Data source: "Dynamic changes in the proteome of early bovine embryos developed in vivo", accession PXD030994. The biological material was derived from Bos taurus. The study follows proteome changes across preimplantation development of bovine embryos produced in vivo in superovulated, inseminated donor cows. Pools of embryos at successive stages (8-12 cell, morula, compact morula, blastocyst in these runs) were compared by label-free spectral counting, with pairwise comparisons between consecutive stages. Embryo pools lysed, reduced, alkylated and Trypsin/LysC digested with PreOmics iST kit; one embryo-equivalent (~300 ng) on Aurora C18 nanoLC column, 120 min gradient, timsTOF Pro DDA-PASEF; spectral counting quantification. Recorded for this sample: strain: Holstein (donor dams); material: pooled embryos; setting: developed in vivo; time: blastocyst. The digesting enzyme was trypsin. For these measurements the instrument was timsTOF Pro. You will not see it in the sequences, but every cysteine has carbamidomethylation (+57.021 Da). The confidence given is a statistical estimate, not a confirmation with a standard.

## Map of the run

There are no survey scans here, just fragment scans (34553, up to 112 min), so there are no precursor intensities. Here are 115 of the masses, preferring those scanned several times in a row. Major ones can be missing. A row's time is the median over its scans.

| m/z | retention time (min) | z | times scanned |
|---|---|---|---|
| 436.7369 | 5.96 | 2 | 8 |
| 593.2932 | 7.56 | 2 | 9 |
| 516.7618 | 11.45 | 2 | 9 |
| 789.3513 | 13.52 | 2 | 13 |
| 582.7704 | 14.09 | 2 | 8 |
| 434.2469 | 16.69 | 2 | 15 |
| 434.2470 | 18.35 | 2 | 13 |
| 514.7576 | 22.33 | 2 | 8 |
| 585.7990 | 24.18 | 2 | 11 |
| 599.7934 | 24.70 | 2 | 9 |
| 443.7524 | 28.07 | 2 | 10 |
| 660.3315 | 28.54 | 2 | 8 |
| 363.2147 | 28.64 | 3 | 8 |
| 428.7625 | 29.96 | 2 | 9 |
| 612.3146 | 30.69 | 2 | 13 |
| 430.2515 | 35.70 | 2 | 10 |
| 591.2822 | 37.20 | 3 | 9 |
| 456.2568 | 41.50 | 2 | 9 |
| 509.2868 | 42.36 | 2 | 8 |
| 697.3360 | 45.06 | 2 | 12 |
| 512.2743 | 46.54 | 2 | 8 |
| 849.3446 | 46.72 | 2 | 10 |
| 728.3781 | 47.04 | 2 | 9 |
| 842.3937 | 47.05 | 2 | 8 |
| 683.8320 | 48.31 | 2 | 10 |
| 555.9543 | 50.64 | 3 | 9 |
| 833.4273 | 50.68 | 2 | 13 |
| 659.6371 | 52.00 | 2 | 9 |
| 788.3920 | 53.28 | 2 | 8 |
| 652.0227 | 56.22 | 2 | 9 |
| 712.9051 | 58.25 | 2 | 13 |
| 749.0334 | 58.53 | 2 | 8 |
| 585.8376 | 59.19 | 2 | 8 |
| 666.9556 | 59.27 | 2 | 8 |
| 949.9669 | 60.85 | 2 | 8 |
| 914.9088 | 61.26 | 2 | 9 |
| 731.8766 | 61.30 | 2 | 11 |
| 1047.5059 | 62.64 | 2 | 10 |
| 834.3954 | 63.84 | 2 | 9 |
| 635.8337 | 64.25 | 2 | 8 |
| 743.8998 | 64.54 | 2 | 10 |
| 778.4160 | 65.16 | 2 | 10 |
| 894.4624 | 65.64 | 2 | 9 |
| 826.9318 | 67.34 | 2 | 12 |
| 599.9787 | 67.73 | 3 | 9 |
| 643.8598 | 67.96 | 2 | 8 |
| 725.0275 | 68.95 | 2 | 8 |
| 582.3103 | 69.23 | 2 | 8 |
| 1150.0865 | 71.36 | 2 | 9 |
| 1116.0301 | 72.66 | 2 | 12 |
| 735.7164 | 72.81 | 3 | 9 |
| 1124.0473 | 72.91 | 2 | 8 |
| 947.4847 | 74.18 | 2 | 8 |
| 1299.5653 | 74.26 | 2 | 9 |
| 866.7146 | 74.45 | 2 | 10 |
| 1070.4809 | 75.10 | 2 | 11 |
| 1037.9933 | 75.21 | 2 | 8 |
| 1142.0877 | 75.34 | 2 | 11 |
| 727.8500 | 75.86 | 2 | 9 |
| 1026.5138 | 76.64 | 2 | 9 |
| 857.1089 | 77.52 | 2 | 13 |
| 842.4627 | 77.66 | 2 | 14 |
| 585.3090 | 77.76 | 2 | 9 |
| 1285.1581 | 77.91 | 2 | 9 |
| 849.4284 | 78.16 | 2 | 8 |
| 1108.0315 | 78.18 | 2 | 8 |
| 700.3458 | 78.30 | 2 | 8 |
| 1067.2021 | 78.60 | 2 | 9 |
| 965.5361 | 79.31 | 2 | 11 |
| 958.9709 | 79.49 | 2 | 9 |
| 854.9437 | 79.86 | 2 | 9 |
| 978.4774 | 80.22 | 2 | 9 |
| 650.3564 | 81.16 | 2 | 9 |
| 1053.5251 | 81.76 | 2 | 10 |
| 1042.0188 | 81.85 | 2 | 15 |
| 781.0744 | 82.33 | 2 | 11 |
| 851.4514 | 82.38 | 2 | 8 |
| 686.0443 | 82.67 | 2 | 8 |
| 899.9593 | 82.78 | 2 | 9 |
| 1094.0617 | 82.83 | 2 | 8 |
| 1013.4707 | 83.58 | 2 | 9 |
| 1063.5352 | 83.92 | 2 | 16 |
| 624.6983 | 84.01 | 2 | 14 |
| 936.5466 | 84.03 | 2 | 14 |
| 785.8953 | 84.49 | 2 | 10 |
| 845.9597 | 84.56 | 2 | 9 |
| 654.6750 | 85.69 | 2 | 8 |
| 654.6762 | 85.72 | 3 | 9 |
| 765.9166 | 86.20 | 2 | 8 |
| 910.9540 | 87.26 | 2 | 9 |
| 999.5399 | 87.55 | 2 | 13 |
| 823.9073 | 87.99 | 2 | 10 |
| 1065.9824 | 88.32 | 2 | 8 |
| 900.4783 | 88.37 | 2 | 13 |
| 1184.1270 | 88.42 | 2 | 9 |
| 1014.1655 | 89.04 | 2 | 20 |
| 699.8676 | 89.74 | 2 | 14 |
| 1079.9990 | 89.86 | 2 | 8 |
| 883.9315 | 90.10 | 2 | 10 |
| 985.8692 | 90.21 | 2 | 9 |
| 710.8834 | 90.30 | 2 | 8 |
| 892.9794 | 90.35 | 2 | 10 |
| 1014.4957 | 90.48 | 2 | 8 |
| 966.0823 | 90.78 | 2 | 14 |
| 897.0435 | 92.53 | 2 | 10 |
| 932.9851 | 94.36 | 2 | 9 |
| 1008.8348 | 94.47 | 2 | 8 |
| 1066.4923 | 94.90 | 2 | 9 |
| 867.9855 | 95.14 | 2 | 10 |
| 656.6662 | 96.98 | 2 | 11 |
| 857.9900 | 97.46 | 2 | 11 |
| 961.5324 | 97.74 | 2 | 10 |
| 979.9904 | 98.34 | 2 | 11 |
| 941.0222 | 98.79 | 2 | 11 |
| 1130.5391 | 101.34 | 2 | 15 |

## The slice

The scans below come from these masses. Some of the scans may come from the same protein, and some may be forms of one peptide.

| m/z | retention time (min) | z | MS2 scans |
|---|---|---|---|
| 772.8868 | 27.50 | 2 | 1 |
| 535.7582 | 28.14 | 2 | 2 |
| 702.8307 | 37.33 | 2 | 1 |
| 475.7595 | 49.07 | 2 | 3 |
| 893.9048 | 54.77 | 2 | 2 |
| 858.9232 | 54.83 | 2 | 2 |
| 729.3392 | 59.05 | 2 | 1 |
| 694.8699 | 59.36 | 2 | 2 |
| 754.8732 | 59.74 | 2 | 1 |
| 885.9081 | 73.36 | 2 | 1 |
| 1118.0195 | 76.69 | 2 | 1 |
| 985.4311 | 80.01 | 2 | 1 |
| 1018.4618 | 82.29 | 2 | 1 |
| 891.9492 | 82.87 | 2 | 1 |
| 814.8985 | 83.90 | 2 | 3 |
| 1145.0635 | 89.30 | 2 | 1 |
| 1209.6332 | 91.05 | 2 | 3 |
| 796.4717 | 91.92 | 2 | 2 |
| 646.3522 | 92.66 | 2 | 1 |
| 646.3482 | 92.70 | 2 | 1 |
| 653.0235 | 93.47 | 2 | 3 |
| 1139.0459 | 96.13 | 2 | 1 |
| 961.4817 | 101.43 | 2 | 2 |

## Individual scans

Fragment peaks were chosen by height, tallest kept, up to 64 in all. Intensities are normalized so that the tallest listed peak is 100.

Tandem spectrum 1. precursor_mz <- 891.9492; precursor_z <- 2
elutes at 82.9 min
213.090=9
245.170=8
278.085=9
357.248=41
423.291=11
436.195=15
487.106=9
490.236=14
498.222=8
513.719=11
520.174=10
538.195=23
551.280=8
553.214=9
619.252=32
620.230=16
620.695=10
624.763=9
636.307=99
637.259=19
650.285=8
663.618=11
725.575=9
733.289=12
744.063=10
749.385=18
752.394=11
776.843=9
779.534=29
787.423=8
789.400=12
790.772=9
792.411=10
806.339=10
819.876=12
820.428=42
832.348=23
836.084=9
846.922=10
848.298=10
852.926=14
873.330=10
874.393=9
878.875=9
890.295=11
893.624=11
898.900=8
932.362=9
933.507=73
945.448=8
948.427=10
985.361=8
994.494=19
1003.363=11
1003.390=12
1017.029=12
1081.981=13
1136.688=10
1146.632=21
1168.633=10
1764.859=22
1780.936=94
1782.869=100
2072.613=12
Annotation: y3 +CTR 436.20; y5 +SI 636.31; y6 +L 749.39; y7 +A 820.43; y8 +L 933.51; y10 +NV 1146.63; b4 538.20; b5 +V 637.26; b4-H2O 520.17; b5-H2O 619.25; b5-NH3 620.23; b6-H2O 733.29; b7-H2O 832.35; b8-H2O 945.45; parent 1782.87
Best hit: EM[Oxidation]FNVNVLALSICTR
Est. probability: 90%
Could also be: none
Protein: Dehydrogenase/reductase SDR family member 11 (DHRS11, Q3ZBV9)
Likely co-fragmented peptide: AQDDSEDEIPLLVPLK (2+), giving y3 357.25; y7 779.53; b8 890.30; y10 1136.69

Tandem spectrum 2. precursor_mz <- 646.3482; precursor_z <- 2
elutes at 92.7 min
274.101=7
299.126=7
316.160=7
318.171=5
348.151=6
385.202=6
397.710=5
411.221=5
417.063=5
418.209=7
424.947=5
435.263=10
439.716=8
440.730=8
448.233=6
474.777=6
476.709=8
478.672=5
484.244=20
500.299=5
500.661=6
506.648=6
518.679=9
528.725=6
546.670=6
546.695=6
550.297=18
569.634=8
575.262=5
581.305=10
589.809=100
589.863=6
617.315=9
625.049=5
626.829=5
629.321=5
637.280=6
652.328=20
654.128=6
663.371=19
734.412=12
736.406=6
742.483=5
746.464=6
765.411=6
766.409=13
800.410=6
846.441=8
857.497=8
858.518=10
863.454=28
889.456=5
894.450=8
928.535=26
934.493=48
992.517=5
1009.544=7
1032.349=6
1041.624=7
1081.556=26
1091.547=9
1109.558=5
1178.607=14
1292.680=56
Annotation: y3 +LFR 435.26; y4 +D 550.30; y5 +L 663.37; y6 +A 734.41; y7 +E 863.45; y8 +A 934.49; y9 +F 1081.56; y10 +P 1178.61; y10++ 589.81; b6 629.32; y7-NH3 846.44; y10-NH3++ 581.31; PFA internal 316.16; FAE internal 348.15; AEAL internal 385.20
Best hit: IPFAEALDLFR
Est. probability: 99%
Could also be: none
Protein: DNA primase large subunit (PRIM2, A0JNF4)

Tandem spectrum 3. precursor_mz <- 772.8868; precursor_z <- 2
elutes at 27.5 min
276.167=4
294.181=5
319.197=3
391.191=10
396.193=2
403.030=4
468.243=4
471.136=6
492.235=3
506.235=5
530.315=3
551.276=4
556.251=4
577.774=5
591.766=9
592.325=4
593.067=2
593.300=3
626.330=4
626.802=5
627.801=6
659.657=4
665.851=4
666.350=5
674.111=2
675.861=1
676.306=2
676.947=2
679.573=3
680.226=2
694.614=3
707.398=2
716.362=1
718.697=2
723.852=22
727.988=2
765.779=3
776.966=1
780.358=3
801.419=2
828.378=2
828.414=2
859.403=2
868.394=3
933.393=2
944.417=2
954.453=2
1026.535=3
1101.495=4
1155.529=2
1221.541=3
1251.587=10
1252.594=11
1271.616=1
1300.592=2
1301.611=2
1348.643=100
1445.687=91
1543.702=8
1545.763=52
Annotation: y3 +ATK 319.20; y6 +FYS 716.36; y8 +TH 954.45; y10++ +AE 577.77; y11 +P 1251.59; y12 +P 1348.64; y13 +P 1445.69; b3 +VPP 294.18; y5-H2O 551.28; b3-H2O 276.17; y11 M+1 1252.59
Best hit: VPPPAETHFYSATK
Est. probability: 99%
Could also be: none
Protein: Dehydrogenase/reductase SDR family member 11 (DHRS11, Q3ZBV9)

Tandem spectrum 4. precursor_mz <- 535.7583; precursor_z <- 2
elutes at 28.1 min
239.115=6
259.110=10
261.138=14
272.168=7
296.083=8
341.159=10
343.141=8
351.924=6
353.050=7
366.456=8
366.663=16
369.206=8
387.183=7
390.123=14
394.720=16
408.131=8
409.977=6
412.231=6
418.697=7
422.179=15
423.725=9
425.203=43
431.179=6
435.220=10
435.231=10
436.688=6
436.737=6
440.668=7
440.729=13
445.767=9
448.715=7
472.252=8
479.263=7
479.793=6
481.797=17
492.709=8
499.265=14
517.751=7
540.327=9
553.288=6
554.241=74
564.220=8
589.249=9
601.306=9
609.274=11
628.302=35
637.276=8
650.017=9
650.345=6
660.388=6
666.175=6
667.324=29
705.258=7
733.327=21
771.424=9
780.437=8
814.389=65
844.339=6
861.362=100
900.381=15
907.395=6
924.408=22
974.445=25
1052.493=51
Annotation: y3 +YDK 425.20; y4 +E 554.24; y5 +I 667.32; y6 +F 814.39; b7 924.41; b2-H2O 239.12; b4-H2O 499.27; b5-H2O 628.30
Best hit: QQFIEYDK
Est. probability: 99%
Could also be: none
Protein: Reticulocalbin-2 (RCN2, Q0VCQ9)

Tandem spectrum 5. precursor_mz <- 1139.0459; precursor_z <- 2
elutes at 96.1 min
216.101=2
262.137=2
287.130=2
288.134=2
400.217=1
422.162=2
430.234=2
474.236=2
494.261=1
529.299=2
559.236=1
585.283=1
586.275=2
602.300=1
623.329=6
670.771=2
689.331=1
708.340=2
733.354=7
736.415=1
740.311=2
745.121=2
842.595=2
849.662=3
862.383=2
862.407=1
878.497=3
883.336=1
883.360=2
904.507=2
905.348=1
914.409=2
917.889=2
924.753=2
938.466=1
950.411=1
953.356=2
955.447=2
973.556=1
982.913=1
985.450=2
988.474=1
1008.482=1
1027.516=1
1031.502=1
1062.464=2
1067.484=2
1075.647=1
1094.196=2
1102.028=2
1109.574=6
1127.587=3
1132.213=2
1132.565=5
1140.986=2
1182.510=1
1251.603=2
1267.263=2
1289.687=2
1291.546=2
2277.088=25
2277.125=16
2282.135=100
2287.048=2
Annotation: y2 +DK 262.14; y5 +TFL 623.33; y6 +I 736.42; y8 +AA 878.50; y13++ 708.34; y19++ 1031.50; b2 +SQ 216.10; b3 +A 287.13; b4 +L 400.22; b6 +DA 586.28; b7 +F 733.35; b8 +E 862.38; y10-NH3 1109.57
Best hit: SQALDAFESSDFTAAITFLDK
Est. probability: 90%
Could also be: none
Protein: DnaJ homolog subfamily C member 3 (DNAJC3, Q27968)

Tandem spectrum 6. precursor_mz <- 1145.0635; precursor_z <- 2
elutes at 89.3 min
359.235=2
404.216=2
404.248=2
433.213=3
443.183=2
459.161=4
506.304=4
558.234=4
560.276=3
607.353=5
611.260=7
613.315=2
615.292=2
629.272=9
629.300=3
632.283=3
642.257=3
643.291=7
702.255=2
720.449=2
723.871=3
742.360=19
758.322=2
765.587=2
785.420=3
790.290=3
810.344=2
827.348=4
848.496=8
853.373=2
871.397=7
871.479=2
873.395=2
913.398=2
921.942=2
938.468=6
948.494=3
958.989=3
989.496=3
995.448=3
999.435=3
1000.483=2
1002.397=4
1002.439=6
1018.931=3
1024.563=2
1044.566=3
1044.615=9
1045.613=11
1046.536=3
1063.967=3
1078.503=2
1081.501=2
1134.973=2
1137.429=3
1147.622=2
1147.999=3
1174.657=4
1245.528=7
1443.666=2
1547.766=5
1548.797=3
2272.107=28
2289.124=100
Annotation: y3 +ALR 359.24; y4 +F 506.30; y5 +T 607.35; y6 +L 720.45; y7 +Q 848.50; y9 +PV 1044.62; y13 1547.77; b4 459.16; b5 +V 558.23; b6 +A 629.27; b7 +I 742.36; b8 +E 871.40; b9 +M 1002.44; b11 +NE 1245.53; b6-H2O 611.26; b8-H2O 853.37; parent 2289.12; y9 M+1 1045.61
Best hit: EEEAVAIEMNEPVQLTFALR
Est. probability: 99%
Could also be: none
Protein: Proliferating cell nuclear antigen (PCNA, Q3ZBW4)

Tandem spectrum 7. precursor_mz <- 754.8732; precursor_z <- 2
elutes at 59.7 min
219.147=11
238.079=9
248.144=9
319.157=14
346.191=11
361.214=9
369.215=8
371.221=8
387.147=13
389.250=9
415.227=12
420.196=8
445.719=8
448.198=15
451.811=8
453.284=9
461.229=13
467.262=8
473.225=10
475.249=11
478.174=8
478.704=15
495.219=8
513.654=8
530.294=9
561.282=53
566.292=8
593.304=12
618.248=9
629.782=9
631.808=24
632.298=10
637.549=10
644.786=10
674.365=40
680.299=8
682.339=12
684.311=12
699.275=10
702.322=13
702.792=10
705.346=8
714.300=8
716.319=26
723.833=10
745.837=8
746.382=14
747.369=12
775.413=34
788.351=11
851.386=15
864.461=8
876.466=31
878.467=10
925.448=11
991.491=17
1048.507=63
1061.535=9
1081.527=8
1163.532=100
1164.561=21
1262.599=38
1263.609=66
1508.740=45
Annotation: y3 +DGK 319.16; y4 +E 448.20; y5 +I 561.28; y6 +L 674.37; y7 +T 775.41; y8 +T 876.47; y9 +D 991.49; y10 +G 1048.51; y11 +D 1163.53; y12 +V 1262.60; y12++ 631.81; b4 461.23; b10 1061.54; b7-H2O 716.32; a2 219.15; parent 1508.74; VDGD internal 387.15
Best hit: FVVDGDTTLIEDGK
Est. probability: 99%
Could also be: none
Protein: Unconventional myosin-Id (MYO1D, Q17R14)

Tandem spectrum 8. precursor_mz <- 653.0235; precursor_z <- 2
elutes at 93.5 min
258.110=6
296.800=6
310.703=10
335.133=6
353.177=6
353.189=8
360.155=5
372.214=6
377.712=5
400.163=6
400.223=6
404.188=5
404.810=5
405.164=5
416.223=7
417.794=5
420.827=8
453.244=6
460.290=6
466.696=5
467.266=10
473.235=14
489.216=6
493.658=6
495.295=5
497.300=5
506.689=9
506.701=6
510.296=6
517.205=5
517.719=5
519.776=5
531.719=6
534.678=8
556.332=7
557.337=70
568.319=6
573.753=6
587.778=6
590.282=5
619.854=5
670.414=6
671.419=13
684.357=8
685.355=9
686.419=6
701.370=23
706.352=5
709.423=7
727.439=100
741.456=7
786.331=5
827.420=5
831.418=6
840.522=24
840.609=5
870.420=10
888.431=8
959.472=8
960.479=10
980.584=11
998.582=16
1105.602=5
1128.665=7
Annotation: no assignments
Best hit: no confident match

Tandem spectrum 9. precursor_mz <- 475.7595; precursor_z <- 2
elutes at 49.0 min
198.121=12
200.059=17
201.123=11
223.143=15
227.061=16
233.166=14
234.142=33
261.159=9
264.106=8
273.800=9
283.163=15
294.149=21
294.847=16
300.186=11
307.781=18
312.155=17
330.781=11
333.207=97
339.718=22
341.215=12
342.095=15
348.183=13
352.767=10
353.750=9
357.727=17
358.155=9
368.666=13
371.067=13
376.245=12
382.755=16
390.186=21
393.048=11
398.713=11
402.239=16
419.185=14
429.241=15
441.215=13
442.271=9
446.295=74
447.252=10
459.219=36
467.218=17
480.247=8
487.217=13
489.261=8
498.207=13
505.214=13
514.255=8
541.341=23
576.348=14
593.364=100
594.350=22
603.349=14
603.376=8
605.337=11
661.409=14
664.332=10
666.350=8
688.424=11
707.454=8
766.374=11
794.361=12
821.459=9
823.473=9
Annotation: y2 +SK 234.14; y3 +V 333.21; y4 +I 446.30; y5 +F 593.36; y7 +DL 821.46; b3 +EDL 358.16; b4 +F 505.21; y5-NH3 576.35; y6-H2O 688.42; y7-H2O++ 402.24; b2-H2O 227.06; b4-H2O 487.22; IVS internal 300.19; FIVS internal 447.25
Best hit: EDLFIVSK
Est. probability: 98%
Could also be: none
Protein: Aldo-keto reductase family 1 member B1 (AKR1B1, P16116)

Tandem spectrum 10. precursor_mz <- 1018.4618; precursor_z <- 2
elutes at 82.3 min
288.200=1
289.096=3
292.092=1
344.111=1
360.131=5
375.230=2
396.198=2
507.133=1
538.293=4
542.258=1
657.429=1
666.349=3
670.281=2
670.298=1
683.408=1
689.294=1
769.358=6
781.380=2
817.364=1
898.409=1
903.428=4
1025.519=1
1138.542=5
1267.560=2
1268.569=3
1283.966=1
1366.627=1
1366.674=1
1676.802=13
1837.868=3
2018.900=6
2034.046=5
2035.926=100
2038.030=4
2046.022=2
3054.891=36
Annotation: y3 +LSR 375.23; y4 +Y 538.29; y5 +Q 666.35; y6 +D 781.38; y9 +DEI 1138.54; y10 +E 1267.56; y11 +V 1366.63; y14 +PNV 1676.80; b3 +ACG 289.10; b4 +A 360.13; b7 +PNV 670.30; b8 +V 769.36; b9 +E 898.41; parent 2035.93
Best hit: ACGAPNVVEDEIDQYLSR
Est. probability: 99%
Could also be: none
Protein: NPL4 homolog, ubiquitin recognition factor (NPLOC4, F1N7U2)

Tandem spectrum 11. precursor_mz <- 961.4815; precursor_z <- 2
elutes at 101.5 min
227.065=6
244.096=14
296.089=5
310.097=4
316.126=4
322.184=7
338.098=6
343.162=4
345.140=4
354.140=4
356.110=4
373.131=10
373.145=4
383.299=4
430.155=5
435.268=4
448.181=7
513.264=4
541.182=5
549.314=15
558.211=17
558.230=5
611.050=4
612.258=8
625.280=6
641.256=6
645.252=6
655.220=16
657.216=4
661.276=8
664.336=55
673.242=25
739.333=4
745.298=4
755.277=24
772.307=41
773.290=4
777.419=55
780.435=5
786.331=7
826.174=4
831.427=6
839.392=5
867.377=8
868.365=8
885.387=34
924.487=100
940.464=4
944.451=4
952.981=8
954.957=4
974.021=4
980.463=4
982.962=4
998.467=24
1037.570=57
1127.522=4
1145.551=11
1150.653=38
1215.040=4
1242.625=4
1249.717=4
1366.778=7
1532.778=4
Annotation: y2 +FR 322.18; y3 +I 435.27; y4 +N 549.31; y5 +D 664.34; y6 +I 777.42; y7 +F 924.49; y8 +L 1037.57; y9 +L 1150.65; y10 +V 1249.72; b2 +DQ 244.10; b3 +E 373.13; b4 +G 430.16; b5 +Q 558.21; b6 +D 673.24; b7 +V 772.31; b8 +L 885.39; b9 +L 998.47; b10 +F 1145.55; y13-NH3 1532.78; y14-NH3++ 831.43; b2-NH3 227.07; b3-NH3 356.11; b5-NH3 541.18; b6-H2O 655.22; b7-NH3 755.28; b8-H2O 867.38; b8-NH3 868.37; b9-H2O 980.46; b10-H2O 1127.52; a3 345.14; parent-NH3++ 952.98; QDV internal 343.16
Best hit: DQEGQDVLLFIDNIFR
Est. probability: 99%
Could also be: none
Protein: ATP synthase F(1) complex catalytic subunit beta, mitochondrial (ATP5F1B, P00829)

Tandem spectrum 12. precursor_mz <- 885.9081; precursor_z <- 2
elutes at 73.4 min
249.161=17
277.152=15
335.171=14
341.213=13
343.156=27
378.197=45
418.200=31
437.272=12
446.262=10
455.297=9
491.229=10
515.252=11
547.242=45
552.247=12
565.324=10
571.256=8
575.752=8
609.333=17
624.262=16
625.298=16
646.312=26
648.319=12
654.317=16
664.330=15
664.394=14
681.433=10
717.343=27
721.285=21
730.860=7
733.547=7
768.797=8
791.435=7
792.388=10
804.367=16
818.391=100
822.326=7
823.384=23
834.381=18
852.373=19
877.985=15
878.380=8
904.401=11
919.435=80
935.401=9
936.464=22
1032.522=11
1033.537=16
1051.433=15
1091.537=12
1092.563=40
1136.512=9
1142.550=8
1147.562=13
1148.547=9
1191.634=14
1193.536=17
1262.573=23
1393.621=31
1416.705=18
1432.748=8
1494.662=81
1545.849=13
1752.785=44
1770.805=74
Annotation: y3 +ENR 418.20; y4 +E 547.24; y5 +V 646.31; y6 +A 717.34; y7 +T 818.39; y8 +T 919.44; y9 +L 1032.52; y10 +D 1147.56; y11 +D 1262.57; y12 +M 1393.62; y13 +T 1494.66; y14++ +L 804.37; b2 +YL 277.15; b3 +T 378.20; b5 +MD 624.26; b7 +DL 852.37; b4-H2O 491.23; b6-H2O 721.29; b8-H2O 935.40; a2 249.16; parent 1770.81
Best hit: YLTMDDLTTAVEENR
Est. probability: 99%
Could also be: none
Protein: Branched-chain-amino-acid aminotransferase (BCAT1, A0AAA9SX45)

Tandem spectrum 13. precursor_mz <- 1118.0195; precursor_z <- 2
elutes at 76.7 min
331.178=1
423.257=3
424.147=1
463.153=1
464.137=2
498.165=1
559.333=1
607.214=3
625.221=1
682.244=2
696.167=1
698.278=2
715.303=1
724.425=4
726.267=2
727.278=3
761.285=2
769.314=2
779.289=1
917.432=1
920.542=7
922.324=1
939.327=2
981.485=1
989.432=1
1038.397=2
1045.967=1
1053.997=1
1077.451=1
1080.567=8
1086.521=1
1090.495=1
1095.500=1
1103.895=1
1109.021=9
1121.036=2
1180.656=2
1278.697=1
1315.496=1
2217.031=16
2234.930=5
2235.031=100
Annotation: y3 +LYK 423.26; y6 +STI 724.43; y8 +PV 920.54; y9 +C 1080.57; y11 +VV 1278.70; b3 +EM[Oxidation]F 424.15; b6 +GSG 625.22; b7 +T 726.27; b12 1315.50; b4-H2O 463.15; b6-H2O 607.21; b8-H2O 779.29; b9-H2O 939.33; b10-H2O 1038.40; parent-H2O++ 1109.02; parent 2235.03
Best hit: EM[Oxidation]FGSGTACVVCPVSTILYK
Est. probability: 90%
Could also be: none
Protein: Branched-chain-amino-acid aminotransferase (BCAT1, A0AAA9SX45)

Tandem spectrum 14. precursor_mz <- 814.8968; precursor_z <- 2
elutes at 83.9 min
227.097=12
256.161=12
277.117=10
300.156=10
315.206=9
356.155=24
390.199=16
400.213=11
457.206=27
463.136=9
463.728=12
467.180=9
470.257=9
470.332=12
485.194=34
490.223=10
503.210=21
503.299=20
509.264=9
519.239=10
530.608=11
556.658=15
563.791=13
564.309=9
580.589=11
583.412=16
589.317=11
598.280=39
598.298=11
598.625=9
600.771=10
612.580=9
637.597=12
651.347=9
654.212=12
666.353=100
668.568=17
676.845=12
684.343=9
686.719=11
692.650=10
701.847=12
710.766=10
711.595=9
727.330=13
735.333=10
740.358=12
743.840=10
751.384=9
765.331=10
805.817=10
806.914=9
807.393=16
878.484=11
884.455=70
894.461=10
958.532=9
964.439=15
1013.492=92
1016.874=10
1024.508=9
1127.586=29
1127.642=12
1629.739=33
Annotation: y5 666.35; y7 +AF 884.46; y8 +E 1013.49; y9++ +L 563.79; y11++ +FE 701.85; b2 +EP 227.10; b4 +FE 503.21; b3-H2O 356.16; b4-H2O 485.19; b5-H2O 598.28; b6-H2O 727.33; FE internal 277.12; FEL internal 390.20; FELE internal 519.24
Best hit: EPFELEAFYTNLR
Est. probability: 99%
Could also be: none
Protein: Heat shock 70 kDa protein 4L (HSPA4L, A0A3Q1M7L5)

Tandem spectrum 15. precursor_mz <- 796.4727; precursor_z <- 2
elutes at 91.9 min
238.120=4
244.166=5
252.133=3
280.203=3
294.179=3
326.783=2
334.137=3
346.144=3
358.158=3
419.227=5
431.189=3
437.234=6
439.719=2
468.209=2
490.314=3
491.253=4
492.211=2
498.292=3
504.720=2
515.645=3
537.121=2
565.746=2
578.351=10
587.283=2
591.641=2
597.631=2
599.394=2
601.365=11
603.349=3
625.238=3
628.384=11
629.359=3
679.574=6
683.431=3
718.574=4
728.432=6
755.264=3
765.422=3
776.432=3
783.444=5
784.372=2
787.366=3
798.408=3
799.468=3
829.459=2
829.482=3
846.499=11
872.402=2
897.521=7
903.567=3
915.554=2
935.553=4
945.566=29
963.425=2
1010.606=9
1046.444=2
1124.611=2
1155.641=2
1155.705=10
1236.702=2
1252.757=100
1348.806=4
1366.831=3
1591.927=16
Annotation: y2 +PK 244.17; y7 846.50; y8 +V 945.57; y10 +PI 1155.71; y10++ 578.35; y11 +P 1252.76; y12++ +L 683.43; b4 437.23; b12 1348.81; b4-H2O 419.23; b6-H2O 629.36; b7-H2O 728.43; b8-H2O 829.48; parent 1591.93
Best hit: EPLPPIVTFQLIPK
Est. probability: 90%
Could also be: none
Protein: Neurogenic locus notch homolog protein 2 (Notch2, A0A895KW45)

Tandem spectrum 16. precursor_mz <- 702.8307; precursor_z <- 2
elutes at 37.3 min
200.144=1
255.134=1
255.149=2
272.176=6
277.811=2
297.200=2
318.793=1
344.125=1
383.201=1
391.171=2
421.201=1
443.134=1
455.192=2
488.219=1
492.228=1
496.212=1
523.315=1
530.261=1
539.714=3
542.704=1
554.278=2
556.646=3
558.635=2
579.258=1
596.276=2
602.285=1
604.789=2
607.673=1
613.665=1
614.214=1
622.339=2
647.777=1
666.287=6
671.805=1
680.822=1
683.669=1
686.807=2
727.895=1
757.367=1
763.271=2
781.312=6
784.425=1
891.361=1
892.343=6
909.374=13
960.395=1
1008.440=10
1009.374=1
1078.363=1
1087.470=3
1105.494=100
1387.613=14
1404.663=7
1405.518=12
Annotation: y4 492.23; y5 +S 579.26; y6 +S 666.29; y7 +D 781.31; y8 +Q 909.37; y8++ 455.19; y9 +V 1008.44; y10 +P 1105.49; y8-H2O 891.36; y8-NH3 892.34; y9-NH3++ 496.21; y10-H2O 1087.47; a2 272.18; parent 1404.66
Best hit: WLPVQDSSTEDK
Est. probability: 99%
Could also be: none
Protein: Signal peptidase complex subunit 1 (SPCS1, Q3T134)

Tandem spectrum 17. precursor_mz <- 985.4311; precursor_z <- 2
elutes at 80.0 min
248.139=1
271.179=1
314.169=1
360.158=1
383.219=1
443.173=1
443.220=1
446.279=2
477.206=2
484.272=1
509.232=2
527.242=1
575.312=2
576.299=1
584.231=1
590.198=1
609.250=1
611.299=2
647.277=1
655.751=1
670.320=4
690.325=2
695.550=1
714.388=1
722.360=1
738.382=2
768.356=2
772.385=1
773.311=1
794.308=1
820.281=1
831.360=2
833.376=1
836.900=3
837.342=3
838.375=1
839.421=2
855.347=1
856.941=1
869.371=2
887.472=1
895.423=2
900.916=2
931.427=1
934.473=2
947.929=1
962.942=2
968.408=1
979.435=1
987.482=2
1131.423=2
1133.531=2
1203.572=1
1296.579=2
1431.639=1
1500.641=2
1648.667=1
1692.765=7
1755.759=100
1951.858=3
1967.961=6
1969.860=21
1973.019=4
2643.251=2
Annotation: y3 +WLK 446.28; y4 +E 575.31; y5 +Y 738.38; y6 +T 839.42; y8 +FM[Oxidation] 1133.53; y9 +Y 1296.58; y11 +GM[Oxidation] 1500.64; y14 +PAS 1755.76; b6 527.24; b8 +M[Oxidation]Y 837.34; b10 +FM[Oxidation] 1131.42; y14-H2O++ 869.37; b6-H2O 509.23; parent 1969.86
Best hit: DVPASGM[Oxidation]YFM[Oxidation]TYEWLK
Est. probability: 99%
Could also be: none
Protein: Mitochondrial carnitine/acylcarnitine carrier protein (SLC25A20, Q3SZA4)

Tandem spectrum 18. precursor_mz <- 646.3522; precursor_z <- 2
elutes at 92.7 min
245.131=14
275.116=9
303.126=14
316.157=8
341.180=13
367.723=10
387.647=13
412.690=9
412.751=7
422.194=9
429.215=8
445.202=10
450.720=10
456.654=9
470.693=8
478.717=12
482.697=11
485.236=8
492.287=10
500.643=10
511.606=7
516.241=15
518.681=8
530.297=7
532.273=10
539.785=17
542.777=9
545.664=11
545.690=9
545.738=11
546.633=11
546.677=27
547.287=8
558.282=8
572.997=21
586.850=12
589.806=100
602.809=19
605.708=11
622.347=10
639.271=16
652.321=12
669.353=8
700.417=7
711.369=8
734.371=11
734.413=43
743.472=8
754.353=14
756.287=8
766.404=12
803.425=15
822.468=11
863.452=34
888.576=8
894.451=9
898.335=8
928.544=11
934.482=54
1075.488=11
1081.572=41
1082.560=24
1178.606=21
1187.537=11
The same precursor as scan 2 and at about the same time. Recurring here: scan 2's y6, y7, y8, y9, y10 and y10++.
Annotation: y6 734.41; y7 +E 863.45; y8 +A 934.48; y9 +F 1081.57; y10 +P 1178.61; y10++ 589.81; b5 558.28; y9-H2O++ 532.27; PFAE internal 445.20; PFAEA internal 516.24
Best hit: IPFAEALDLFR
Est. probability: 99%
Could also be: none
Protein: DNA primase large subunit (PRIM2, A0JNF4)

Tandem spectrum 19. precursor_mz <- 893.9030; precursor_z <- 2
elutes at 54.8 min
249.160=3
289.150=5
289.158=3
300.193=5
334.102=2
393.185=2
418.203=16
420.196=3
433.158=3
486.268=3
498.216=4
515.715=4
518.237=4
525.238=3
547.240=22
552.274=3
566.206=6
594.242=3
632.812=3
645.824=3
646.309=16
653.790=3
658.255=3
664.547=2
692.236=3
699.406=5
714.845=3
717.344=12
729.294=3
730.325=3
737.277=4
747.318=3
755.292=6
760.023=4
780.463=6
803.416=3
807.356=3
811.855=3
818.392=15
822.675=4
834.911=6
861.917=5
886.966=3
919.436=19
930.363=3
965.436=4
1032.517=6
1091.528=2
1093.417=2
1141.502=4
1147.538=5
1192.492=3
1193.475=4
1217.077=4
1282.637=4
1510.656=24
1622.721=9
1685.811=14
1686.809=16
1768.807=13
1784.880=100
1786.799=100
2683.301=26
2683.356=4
Against scan 12, the neutral mass is about 15.99 Da heavier. Recurring here: scan 12's y3, y4, y5, y6, y7, y8, y9 and y10. Shifted by that mass: scan 12's y13 to 1510.66.
Annotation: y2 +NR 289.16; y3 +E 418.20; y4 +E 547.24; y5 +V 646.31; y6 +A 717.34; y7 +T 818.39; y8 +T 919.44; y9 +L 1032.52; y10 +D 1147.54; y13 +TM[Oxidation]D 1510.66; b4 525.24; b6 +DD 755.29; b10 1141.50; y13-NH3++ 747.32; b6-H2O 737.28; a2 249.16; parent 1786.80
Best hit: YLTM[Oxidation]DDLTTAVEENR
Est. probability: 99%
Could also be: none
Protein: Branched-chain-amino-acid aminotransferase (BCAT1, A0AAA9SX45)

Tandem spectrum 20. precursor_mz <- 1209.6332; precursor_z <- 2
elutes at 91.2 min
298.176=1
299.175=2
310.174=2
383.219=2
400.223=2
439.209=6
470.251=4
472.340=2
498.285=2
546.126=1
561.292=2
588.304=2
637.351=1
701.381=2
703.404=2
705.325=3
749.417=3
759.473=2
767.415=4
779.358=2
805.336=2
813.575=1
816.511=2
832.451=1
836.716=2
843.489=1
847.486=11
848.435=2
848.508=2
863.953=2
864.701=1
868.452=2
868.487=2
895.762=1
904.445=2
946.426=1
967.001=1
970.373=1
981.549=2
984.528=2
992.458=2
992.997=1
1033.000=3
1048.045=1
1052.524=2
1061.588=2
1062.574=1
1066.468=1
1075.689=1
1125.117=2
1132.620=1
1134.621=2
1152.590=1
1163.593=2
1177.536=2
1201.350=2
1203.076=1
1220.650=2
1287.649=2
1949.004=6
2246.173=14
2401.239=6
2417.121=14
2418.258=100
Annotation: y2 +YK 310.17; y3 +E 439.21; y5 +VV 637.35; y7 +PL 847.49; y9 +DV 1061.59; y10 +A 1132.62; y18 1949.00; y21 +PLS 2246.17; b4 383.22; b5 +S 470.25; b8 +PTV 767.42; b9 +T 868.49; b10 +L 981.55; b8-H2O 749.42; parent 2418.26
Best hit: ATPLSPTVTLSMSADVPLVVEYK
Est. probability: 90%
Could also be: none
Protein: Proliferating cell nuclear antigen (PCNA, Q3ZBW4)

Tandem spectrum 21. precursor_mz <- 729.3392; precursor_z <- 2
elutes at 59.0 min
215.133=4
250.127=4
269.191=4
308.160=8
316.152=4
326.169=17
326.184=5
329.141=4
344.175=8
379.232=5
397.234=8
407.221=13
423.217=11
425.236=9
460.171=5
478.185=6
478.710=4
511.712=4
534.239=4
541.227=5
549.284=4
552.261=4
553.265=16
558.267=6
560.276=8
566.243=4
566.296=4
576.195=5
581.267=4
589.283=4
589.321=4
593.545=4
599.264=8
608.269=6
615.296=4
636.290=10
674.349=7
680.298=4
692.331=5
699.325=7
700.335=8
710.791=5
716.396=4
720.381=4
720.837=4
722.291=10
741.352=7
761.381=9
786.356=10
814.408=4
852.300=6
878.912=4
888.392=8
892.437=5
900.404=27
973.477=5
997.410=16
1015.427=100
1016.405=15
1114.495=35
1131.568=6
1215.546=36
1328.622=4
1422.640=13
Annotation: y3 +FEK 423.22; y4 +E 552.26; y5 +F 699.33; y6 +S 786.36; y7 +N 900.40; y8 +D 1015.43; y9 +V 1114.50; y10 +T 1215.55; y10++ 608.27; y11 +L 1328.62; b3 +ELT 344.18; b5 +VD 558.27; y4-H2O 534.24; y8-H2O 997.41; y10-H2O++ 599.26; b3-H2O 326.17; b4-H2O 425.24; b8-H2O 888.39; a2 215.13; parent-NH3++ 720.84; VDN internal 329.14; NSFE internal 478.19
Best hit: ELTVDNSFEFEK
Est. probability: 99%
Could also be: none
Protein: Probable ribosome biogenesis protein RLP24 (RSL24D1, Q3SZ12)

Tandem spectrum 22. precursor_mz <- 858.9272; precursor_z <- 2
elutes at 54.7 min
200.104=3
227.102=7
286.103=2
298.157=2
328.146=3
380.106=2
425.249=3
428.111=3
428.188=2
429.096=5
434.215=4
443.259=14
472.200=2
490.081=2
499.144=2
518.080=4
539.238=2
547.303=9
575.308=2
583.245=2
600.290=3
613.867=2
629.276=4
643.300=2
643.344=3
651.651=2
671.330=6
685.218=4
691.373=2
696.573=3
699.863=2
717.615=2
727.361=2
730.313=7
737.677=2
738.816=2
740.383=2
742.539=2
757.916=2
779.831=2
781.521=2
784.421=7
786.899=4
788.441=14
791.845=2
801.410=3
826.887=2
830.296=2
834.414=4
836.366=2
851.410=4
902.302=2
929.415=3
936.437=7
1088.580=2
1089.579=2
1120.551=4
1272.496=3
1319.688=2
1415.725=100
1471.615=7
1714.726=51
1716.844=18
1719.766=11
Annotation: y4 434.22; y5 +L 547.30; y8 +AAV 788.44; y11 +TQA 1088.58; y14 +PET 1415.73; y15++ +V 757.92; y16++ +S 801.41; b6 629.28; b7 +T 730.31; b9 +QA 929.42; y14-NH3++ 699.86; parent 1716.84; PET internal 328.15; y11 M+1 1089.58
Best hit: DSVPETTQAAAVLETGK
Est. probability: 90%
Could also be: none
Protein: Double-stranded RNA-specific adenosine deaminase (ADAR, A0AAA9S255)

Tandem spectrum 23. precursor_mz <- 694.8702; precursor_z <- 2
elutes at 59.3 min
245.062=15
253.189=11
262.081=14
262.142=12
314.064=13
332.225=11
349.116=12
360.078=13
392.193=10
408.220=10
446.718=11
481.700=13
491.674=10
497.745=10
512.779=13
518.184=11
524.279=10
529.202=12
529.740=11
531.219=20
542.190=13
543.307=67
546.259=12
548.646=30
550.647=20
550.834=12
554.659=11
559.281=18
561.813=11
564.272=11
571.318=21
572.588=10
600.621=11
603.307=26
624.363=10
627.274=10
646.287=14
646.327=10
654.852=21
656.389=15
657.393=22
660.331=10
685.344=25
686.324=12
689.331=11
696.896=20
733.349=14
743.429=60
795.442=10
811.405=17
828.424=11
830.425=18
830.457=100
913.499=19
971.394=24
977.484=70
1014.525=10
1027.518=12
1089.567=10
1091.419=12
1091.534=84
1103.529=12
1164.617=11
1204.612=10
Annotation: y2 +DK 262.14; y5 +PAL 543.31; y6 +L 656.39; y7 +S 743.43; y8 +S 830.46; y9 +M[Oxidation] 977.48; y10 +N 1091.53; y11 +I 1204.61; b5 559.28; b6 +S 646.33; b7 +S 733.35; b10 +LPA 1014.53; y9-CH4SO 913.50; b8-H2O 828.42; NM[Oxidation] internal 262.08; NM[Oxidation]S internal 349.12
Best hit: ALINM[Oxidation]SSLPALDK
Est. probability: 99%
Could also be: none
Protein: Nuclear cap-binding protein subunit 3 (NCBP3, E1BM89)

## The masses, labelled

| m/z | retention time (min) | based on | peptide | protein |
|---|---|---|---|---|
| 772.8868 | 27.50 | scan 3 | VPPPAETHFYSATK | DHRS11 |
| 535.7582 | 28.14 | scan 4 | QQFIEYDK | RCN2 |
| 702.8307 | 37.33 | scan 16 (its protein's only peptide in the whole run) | WLPVQDSSTEDK | SPCS1 (rests on one peptide) |
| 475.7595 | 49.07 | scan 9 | EDLFIVSK | AKR1B1 |
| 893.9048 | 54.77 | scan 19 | YLTM[Oxidation]DDLTTAVEENR | BCAT1 |
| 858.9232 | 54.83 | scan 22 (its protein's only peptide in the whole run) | DSVPETTQAAAVLETGK | ADAR (rests on one peptide) |
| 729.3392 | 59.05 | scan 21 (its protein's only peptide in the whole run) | ELTVDNSFEFEK | RSL24D1 (rests on one peptide) |
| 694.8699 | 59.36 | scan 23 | ALINM[Oxidation]SSLPALDK | NCBP3 |
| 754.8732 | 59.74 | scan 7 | FVVDGDTTLIEDGK | MYO1D |
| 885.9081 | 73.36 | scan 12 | YLTMDDLTTAVEENR | BCAT1 |
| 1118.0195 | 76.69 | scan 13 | EM[Oxidation]FGSGTACVVCPVSTILYK | BCAT1 |
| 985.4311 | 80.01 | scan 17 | DVPASGM[Oxidation]YFM[Oxidation]TYEWLK | SLC25A20 |
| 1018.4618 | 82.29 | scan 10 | ACGAPNVVEDEIDQYLSR | NPLOC4 |
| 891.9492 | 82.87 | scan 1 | EM[Oxidation]FNVNVLALSICTR | DHRS11 |
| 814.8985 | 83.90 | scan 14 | EPFELEAFYTNLR | HSPA4L |
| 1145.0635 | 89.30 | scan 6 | EEEAVAIEMNEPVQLTFALR | PCNA |
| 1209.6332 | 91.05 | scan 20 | ATPLSPTVTLSMSADVPLVVEYK | PCNA |
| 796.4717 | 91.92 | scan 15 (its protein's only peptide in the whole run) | EPLPPIVTFQLIPK | Notch2 (rests on one peptide) |
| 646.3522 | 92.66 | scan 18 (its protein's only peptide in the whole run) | IPFAEALDLFR | PRIM2 (rests on one peptide) |
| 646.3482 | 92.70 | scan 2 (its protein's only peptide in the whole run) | IPFAEALDLFR | PRIM2 (rests on one peptide) |
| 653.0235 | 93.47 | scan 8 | unassigned | - |
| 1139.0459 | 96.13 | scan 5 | SQALDAFESSDFTAAITFLDK | DNAJC3 |
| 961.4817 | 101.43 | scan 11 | DQEGQDVLLFIDNIFR | ATP5F1B |

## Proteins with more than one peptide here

- Scans 1 and 3: 2 peptides of Dehydrogenase/reductase SDR family member 11 (DHRS11, Q3ZBV9). These scans cover residues 111-125 and 152-165 of its 255 residues.
- Scans 6 and 20: 2 peptides of Proliferating cell nuclear antigen (PCNA, Q3ZBW4). These scans cover residues 191-210 and 218-240 of its 261 residues.
- Scans 12, 13 and 19: 2 peptides of Branched-chain-amino-acid aminotransferase (BCAT1, A0AAA9SX45). These scans cover residues 380-394 and 397-416 of its 456 residues.